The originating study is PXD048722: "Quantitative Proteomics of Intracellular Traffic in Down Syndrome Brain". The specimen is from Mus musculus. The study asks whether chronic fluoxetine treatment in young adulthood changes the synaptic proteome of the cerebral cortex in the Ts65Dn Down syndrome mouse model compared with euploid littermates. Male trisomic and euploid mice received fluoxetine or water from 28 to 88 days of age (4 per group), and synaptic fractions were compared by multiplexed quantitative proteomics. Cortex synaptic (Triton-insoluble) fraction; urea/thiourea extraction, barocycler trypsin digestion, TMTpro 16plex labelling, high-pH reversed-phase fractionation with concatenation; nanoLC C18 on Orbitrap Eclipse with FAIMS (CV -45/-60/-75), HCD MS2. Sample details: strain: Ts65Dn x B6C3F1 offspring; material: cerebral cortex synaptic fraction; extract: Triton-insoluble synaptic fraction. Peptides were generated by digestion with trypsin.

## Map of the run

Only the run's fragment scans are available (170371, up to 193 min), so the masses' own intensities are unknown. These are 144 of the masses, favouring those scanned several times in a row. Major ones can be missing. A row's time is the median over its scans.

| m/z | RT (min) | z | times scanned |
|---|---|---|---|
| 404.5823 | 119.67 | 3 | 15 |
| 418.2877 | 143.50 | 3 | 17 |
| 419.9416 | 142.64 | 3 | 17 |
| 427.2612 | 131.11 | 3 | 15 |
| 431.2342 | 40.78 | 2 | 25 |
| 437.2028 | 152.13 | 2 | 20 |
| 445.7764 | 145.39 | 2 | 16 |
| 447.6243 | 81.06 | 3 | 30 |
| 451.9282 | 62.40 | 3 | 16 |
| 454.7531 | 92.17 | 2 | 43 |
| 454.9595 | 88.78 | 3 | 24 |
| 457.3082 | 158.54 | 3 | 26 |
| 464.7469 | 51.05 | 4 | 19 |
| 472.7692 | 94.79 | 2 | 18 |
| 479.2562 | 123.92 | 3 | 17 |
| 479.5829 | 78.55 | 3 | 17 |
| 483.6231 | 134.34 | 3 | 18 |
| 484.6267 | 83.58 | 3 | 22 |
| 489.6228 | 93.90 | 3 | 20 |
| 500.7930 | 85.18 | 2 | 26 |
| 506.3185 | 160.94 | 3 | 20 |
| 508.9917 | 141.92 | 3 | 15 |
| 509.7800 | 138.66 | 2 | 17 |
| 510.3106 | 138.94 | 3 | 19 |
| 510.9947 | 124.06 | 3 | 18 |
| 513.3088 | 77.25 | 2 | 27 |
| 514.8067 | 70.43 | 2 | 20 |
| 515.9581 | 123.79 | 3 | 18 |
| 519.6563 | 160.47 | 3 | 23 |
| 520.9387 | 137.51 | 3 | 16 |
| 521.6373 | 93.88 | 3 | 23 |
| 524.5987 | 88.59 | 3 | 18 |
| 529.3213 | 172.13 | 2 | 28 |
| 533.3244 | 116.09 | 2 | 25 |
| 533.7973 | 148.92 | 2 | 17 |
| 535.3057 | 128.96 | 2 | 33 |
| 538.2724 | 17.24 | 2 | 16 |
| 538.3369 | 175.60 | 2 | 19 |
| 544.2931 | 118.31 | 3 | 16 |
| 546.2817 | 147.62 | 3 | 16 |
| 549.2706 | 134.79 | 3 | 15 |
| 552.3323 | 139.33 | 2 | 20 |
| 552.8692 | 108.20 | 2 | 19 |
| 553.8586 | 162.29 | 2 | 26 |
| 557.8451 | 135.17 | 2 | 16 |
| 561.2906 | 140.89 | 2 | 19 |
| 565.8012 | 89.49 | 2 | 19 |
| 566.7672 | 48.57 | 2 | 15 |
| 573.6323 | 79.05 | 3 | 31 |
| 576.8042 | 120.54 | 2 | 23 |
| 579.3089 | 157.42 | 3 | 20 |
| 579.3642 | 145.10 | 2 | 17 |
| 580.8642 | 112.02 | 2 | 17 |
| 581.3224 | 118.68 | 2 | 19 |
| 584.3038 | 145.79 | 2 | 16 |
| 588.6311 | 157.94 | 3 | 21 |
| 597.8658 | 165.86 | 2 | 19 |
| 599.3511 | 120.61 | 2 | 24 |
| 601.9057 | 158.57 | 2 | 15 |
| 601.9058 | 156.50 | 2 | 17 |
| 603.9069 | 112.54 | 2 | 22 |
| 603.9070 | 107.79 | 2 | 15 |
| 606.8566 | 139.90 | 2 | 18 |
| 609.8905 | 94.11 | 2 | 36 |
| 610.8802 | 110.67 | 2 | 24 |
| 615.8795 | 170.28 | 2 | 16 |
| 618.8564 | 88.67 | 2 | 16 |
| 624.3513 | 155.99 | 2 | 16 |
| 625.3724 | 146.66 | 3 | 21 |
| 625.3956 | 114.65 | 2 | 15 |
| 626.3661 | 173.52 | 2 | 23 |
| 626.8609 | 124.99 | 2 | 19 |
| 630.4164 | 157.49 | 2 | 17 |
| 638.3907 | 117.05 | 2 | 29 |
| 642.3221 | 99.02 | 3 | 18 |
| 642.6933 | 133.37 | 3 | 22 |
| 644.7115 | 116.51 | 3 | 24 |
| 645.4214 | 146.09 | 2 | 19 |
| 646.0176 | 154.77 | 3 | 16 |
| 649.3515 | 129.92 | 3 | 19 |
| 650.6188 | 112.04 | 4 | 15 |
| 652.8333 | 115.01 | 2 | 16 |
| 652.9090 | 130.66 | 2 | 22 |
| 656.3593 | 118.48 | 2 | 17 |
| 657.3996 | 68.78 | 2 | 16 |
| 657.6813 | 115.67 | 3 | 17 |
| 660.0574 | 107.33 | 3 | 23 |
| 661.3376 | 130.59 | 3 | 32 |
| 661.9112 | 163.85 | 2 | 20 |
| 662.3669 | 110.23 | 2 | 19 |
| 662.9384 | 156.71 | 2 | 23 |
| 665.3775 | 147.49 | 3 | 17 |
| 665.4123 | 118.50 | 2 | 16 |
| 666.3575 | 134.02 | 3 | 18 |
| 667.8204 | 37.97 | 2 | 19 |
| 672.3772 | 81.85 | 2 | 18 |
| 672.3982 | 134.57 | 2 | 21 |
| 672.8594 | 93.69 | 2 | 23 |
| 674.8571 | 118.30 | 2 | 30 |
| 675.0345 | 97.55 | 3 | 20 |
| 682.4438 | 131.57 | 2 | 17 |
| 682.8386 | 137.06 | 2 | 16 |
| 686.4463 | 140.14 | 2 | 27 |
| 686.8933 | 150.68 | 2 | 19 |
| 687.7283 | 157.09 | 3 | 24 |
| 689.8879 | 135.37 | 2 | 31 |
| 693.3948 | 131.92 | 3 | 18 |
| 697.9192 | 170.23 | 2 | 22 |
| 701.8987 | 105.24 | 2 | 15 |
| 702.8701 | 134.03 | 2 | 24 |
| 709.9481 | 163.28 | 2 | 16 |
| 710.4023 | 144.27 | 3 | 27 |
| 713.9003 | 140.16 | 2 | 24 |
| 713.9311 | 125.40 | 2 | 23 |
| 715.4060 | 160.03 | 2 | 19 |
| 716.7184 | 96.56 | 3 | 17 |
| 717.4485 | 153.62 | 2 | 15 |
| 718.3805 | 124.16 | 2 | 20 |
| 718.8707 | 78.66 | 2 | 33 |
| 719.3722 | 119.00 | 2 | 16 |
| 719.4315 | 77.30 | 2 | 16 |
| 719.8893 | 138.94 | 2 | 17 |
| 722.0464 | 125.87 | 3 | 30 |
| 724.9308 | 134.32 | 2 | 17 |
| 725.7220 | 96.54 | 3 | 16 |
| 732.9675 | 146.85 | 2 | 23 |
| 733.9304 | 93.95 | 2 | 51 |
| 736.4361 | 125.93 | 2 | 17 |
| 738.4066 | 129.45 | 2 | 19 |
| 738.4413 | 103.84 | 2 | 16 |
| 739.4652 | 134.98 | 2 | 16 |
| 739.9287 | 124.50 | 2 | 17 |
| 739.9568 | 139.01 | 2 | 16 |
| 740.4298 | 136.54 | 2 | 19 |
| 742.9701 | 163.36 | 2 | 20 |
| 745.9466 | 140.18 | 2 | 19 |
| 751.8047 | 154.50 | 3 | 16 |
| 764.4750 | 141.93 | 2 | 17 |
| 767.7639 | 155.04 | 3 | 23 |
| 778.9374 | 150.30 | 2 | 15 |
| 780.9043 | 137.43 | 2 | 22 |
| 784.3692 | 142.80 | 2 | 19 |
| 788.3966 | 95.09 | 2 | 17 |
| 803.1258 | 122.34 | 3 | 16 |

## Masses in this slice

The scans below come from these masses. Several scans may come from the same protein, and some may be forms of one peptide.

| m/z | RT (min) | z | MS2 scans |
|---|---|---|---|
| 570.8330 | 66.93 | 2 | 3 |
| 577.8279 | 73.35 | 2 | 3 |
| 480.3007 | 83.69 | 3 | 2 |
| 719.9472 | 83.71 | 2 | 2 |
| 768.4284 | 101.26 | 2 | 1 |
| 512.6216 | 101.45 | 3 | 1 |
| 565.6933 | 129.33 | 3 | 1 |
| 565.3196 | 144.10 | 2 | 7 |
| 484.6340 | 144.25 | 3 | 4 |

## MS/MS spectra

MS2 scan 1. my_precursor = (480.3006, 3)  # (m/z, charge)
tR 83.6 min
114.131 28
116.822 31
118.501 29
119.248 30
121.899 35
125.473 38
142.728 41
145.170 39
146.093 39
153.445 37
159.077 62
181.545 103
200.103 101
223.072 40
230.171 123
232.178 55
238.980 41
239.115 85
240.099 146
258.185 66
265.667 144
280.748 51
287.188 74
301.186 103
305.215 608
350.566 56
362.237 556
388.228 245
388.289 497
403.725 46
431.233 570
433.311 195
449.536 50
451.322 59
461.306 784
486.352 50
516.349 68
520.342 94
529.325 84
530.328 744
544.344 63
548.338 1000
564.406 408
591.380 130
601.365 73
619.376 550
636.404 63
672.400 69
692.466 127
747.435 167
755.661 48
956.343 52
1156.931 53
Annotation: 564.406: y2 +K[TMTpro]L, 692.466: y3 +Q, 362.237: b1 +[TMTpro]-G, 461.306: b2 +V, 548.338: b3 +S, 619.376: b4 +A, 747.435: b5 +Q, 530.328: b3-H2O, 601.365: b4-H2O, 433.311: a2, 520.342: a3, 591.380: a4, 159.077: internal-SA, 200.103: internal-AQ, 305.215: tag ion
ID: [TMTpro]-GVSAQQK[TMTpro]L (confidence 0.99)

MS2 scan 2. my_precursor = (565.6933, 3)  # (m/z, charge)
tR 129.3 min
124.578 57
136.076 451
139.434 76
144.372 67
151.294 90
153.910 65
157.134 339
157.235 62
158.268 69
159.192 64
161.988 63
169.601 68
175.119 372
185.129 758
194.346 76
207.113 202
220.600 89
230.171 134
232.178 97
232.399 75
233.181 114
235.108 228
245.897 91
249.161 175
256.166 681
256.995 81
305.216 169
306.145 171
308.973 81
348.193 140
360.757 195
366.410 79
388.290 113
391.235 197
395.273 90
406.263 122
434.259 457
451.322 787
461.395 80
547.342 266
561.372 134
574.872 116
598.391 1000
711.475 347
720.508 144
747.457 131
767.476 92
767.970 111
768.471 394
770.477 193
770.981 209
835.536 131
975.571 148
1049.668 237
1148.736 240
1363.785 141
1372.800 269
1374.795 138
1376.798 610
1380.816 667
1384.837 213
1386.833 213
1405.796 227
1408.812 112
Annotation: 175.119: y1 +R, 720.508: y3 +K[TMTpro]L, 360.757: y3++, 835.536: y4 +D, 1049.668: y6 +TL, 1148.736: y7 +V, 574.872: y7++, 434.259: b1 +[TMTpro]-E, 547.342: b2 +I, 747.457: b4 +VT, 975.571: b6 +LD, 406.263: a1, 305.216: tag ion
ID: [TMTpro]-EIVTLDK[TMTpro]LR (confidence 0.90)

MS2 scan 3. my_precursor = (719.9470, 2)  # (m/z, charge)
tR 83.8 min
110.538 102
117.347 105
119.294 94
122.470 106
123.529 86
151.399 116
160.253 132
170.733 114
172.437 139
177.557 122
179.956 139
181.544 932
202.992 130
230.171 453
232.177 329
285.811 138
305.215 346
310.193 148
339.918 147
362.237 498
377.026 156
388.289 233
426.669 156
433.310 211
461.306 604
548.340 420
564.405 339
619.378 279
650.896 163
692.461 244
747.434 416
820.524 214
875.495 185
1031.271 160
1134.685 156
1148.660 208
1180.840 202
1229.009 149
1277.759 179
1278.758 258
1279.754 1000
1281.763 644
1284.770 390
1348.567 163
The same neutral mass as scan 1, at another charge and at about the same time. Recurring here: scan 1's b1, b2, b3, b4, b5, y2 and y3.
Annotation: 564.405: y2 +K[TMTpro]L, 692.461: y3 +Q, 820.524: y4 +Q, 362.237: b1 +[TMTpro]-G, 461.306: b2 +V, 548.340: b3 +S, 619.378: b4 +A, 747.434: b5 +Q, 875.495: b6 +Q, 433.310: a2, 305.215: tag ion
ID: [TMTpro]-GVSAQQK[TMTpro]L (confidence 0.99)

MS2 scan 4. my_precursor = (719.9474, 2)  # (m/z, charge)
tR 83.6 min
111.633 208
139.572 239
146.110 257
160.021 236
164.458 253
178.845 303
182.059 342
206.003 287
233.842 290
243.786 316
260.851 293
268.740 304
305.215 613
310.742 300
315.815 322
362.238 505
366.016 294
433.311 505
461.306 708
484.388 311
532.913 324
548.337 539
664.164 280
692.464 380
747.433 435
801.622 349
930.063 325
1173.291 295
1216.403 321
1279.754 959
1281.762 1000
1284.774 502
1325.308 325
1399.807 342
Same neutral mass as scan 1, in a different charge state and at about the same time. Recurring here: that scan's b1, b2, b3, b5 and y3.
Annotation: 692.464: y3 +QK[TMTpro]L, 362.238: b1 +[TMTpro]-G, 461.306: b2 +V, 548.337: b3 +S, 747.433: b5 +AQ, 433.311: a2, 305.215: tag ion
ID: [TMTpro]-GVSAQQK[TMTpro]L (confidence 0.98)

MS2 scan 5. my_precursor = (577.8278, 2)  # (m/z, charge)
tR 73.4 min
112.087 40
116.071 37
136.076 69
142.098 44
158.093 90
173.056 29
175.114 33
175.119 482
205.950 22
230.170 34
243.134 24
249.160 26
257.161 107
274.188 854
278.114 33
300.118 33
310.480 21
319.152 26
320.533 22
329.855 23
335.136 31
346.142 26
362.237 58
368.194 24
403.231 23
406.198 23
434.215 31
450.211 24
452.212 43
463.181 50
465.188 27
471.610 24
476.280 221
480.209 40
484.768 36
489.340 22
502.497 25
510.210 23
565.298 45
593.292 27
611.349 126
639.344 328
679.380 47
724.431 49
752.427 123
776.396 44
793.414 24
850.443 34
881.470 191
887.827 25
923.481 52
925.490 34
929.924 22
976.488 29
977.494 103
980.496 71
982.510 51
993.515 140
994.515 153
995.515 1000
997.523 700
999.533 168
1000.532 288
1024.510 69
Annotation: 175.119: y1 +R, 274.188: y2 +V, 403.231: y3 +E, 679.380: y5 +YI, 793.414: y6 +N, 362.237: b1 +[TMTpro]-G, 476.280: b2 +N, 639.344: b3 +Y, 752.427: b4 +I, 881.470: b5 +E, 158.093: y1-NH3, 257.161: y2-NH3, 776.396: y6-NH3, 611.349: a3, 724.431: a4, 243.134: internal-IE, 278.114: internal-NY, 406.198: internal-YIE, 112.087: Imm-R-NH3, 136.076: Imm-Y
ID: [TMTpro]-GNYIEVR (confidence 0.99)

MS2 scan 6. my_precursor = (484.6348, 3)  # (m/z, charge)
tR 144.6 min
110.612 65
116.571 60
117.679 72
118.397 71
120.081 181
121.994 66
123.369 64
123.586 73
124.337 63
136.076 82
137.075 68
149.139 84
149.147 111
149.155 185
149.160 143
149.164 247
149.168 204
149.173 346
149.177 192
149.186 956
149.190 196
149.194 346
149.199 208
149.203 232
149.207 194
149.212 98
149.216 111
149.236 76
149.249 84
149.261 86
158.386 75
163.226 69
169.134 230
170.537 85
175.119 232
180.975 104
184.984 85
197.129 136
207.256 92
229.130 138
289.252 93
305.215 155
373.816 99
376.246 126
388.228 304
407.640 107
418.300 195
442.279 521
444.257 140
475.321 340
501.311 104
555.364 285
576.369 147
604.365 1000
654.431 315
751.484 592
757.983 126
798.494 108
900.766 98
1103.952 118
Annotation: 175.119: y1 +R, 442.279: y4 +PVA, 555.364: y5 +L, 654.431: y6 +V, 751.484: y7 +P, 376.246: y7++, 418.300: b1 +[TMTpro]-L, 475.321: b2 +G, 604.365: b3 +E, 229.130: y2-NH3, 576.369: a3, 305.215: tag ion
ID: [TMTpro]-LGEPPVLPVAR (confidence 0.99)

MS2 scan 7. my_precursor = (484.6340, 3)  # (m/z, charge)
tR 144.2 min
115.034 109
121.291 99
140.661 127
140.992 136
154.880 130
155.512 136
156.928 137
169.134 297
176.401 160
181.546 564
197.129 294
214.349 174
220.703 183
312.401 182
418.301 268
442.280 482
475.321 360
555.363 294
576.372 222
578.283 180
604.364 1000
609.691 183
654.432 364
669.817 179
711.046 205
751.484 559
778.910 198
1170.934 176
Same precursor as scan 6 and at about the same time. Shared peaks include scan 6's b1, b2, b3, y4, y5, y6 and y7.
Annotation: 442.280: y4, 555.363: y5 +L, 654.432: y6 +V, 751.484: y7 +P, 418.301: b1 +[TMTpro]-L, 475.321: b2 +G, 604.364: b3 +E, 576.372: a3, 169.134: internal-PV-CO, 197.129: internal-PV
ID: [TMTpro]-LGEPPVLPVAR (confidence 0.99)

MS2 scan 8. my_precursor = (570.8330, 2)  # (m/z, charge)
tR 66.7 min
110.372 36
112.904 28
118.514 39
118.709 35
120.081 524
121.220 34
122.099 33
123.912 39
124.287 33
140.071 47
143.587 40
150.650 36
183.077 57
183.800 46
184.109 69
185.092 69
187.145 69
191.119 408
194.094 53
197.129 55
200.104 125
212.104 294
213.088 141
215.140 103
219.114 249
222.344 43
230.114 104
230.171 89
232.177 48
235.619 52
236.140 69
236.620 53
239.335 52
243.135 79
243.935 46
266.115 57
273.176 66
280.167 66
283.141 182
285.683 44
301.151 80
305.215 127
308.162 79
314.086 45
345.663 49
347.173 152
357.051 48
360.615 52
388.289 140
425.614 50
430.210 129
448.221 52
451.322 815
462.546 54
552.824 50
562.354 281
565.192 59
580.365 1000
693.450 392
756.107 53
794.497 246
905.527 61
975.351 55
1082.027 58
Annotation: 451.322: y1 +K[TMTpro], 580.365: y2 +E, 693.450: y3 +L, 794.497: y4 +T, 219.114: b2 +FA, 347.173: b3 +Q, 448.221: b4 +T, 562.354: y2-H2O, 905.527: y5-NH3, 430.210: b4-H2O, 191.119: a2, 187.145: internal-TL-CO, 197.129: internal-TL-H2O, 200.104: internal-AQ, 212.104: internal-QT-H2O, 215.140: internal-TL, 230.114: internal-QT, 243.135: internal-LE, 283.141: internal-AQT-H2O, 301.151: internal-AQT, 120.081: Imm-F, 305.215: tag ion
ID: FAQTLEK[TMTpro] (confidence 0.98)

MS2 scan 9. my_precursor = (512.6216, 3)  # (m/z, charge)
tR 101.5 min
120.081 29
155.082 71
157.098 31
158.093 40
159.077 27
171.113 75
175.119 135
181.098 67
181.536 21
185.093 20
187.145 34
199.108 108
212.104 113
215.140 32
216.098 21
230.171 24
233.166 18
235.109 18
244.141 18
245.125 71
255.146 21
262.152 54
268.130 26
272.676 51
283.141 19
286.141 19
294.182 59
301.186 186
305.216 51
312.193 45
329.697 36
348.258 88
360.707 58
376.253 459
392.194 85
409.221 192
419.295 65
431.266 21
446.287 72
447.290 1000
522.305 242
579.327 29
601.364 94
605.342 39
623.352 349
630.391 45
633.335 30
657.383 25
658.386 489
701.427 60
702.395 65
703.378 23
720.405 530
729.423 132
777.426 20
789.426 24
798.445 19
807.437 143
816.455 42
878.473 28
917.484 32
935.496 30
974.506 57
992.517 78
Annotation: 175.119: y1 +R, 262.152: y2 +S, 409.221: y3 +F, 522.305: y4 +I, 623.352: y5 +T, 720.405: y6 +P, 360.707: y6++, 807.437: y7 +S, 878.473: y8 +A, 935.496: y9 +G, 992.517: y10 +G, 376.253: b1 +[TMTpro]-A, 447.290: b2 +A, 601.364: b4 +PG, 658.386: b5 +G, 729.423: b6 +A, 816.455: b7 +S, 158.093: y1-NH3, 244.141: y2-H2O, 245.125: y2-NH3, 392.194: y3-NH3, 605.342: y5-H2O, 702.395: y6-H2O, 703.378: y6-NH3, 789.426: y7-H2O, 917.484: y9-H2O, 974.506: y10-H2O, 798.445: b7-H2O, 348.258: a1, 419.295: a2, 630.391: a5, 701.427: a6, 155.082: internal-PG, 157.098: internal-SP-CO, 159.077: internal-AS, 171.113: internal-PT-CO, 181.098: internal-PT-H2O, 185.093: internal-SP, 187.145: internal-TI-CO, 199.108: internal-PT, 212.104: internal-PGG, 215.140: internal-TI, 216.098: internal-GAS, 235.109: internal-FS, 268.130: internal-SPT-H2O, 283.141: internal-APGG, 286.141: internal-SPT, 294.182: internal-PTI-H2O, 312.193: internal-PTI, 120.081: Imm-F, 305.216: tag ion
ID: [TMTpro]-AAPGGASPTIFSR (confidence 0.99)

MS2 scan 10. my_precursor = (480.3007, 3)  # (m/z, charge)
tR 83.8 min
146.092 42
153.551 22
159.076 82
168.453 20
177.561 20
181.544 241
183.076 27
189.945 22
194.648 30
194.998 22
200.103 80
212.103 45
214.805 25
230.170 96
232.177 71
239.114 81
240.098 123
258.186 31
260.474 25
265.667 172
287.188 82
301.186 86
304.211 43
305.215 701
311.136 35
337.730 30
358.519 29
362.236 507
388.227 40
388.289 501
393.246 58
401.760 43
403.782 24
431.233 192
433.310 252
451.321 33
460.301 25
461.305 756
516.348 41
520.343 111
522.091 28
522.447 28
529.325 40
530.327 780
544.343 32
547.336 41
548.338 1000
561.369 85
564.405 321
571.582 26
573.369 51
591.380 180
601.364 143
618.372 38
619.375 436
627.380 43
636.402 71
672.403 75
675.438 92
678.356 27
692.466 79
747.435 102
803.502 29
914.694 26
The same neutral mass as scan 4, in a different charge state and at about the same time. Shared peaks include that scan's b1, b2, b3, b5 and y3.
Annotation: 564.405: y2 +K[TMTpro]L, 692.466: y3 +Q, 362.236: b1 +[TMTpro]-G, 461.305: b2 +V, 548.338: b3 +S, 619.375: b4 +A, 747.435: b5 +Q, 675.438: y3-NH3, 803.502: y4-NH3, 530.327: b3-H2O, 601.364: b4-H2O, 433.310: a2, 520.343: a3, 591.380: a4, 159.076: internal-SA, 200.103: internal-AQ, 561.369: internal-QK[TMTpro], 305.215: tag ion
ID: [TMTpro]-GVSAQQK[TMTpro]L (confidence 0.99)

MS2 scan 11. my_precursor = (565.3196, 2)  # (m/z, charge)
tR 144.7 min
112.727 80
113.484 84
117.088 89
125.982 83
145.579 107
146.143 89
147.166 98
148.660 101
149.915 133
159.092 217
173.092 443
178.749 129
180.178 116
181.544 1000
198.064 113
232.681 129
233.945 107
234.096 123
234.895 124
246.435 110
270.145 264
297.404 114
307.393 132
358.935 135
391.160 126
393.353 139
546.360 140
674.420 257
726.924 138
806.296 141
Annotation: 173.092: y2 +PG, 270.145: y3 +P, 546.360: b2 +[TMTpro]-QL, 674.420: b3 +Q, 159.092: Imm-W
ID: [TMTpro]-QLQWPPG (confidence 0.85)

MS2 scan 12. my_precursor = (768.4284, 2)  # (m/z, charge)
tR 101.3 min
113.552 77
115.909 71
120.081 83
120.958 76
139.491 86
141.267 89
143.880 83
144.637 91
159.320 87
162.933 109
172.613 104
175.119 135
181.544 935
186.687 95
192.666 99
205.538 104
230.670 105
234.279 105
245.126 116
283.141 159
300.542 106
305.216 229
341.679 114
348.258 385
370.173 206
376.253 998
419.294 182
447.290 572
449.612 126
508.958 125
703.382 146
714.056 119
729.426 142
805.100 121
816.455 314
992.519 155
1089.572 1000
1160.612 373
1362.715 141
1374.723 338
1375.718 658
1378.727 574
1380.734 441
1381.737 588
The same neutral mass as scan 9, at another charge and at about the same time. The peaks in common include that scan's b1, b2, b6, b7, y1 and y10.
Annotation: 175.119: y1 +R, 992.519: y10, 1089.572: y11 +P, 1160.612: y12 +A, 376.253: b1 +[TMTpro]-A, 447.290: b2 +A, 729.426: b6, 816.455: b7 +S, 245.126: y2-NH3, 703.382: y6-NH3, 348.258: a1, 419.294: a2, 283.141: internal-APGG, 370.173: internal-PGGAS, 120.081: Imm-F, 305.216: tag ion
ID: [TMTpro]-AAPGGASPTIFSR (confidence 0.99)

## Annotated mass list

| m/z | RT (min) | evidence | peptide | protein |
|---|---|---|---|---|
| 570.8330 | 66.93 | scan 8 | FAQTLEK[TMTpro] | Idh2 |
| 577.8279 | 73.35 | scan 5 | [TMTpro]-GNYIEVR | Elfn2 (or a close relative) |
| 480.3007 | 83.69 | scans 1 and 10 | [TMTpro]-GVSAQQK[TMTpro]L | Elfn2 |
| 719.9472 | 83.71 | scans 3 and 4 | [TMTpro]-GVSAQQK[TMTpro]L | Elfn2 |
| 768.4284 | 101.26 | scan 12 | [TMTpro]-AAPGGASPTIFSR | Hint2 |
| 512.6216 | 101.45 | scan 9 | [TMTpro]-AAPGGASPTIFSR | Hint2 |
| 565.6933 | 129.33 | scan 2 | [TMTpro]-EIVTLDK[TMTpro]LR | Elfn2 |
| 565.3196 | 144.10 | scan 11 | [TMTpro]-QLQWPPG | Hint2 |
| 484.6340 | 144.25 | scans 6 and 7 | [TMTpro]-LGEPPVLPVAR | Elfn2 |

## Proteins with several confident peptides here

- Scans 1, 2, 3, 4, 5, 6, 7 and 10: 4 peptides of Protein phosphatase 1 regulatory subunit 29 (Elfn2, Q68FM6). These scans cover residues 344-352, 459-469, 500-506 and 816-823 of its 823 residues. 1 of the peptides could also come from a close relative.
- Scans 9, 11 and 12: 2 peptides of Adenosine 5'-monophosphoramidase HINT2 (Hint2, Q9D0S9). These scans cover residues 46-58 and 157-163 of its 163 residues.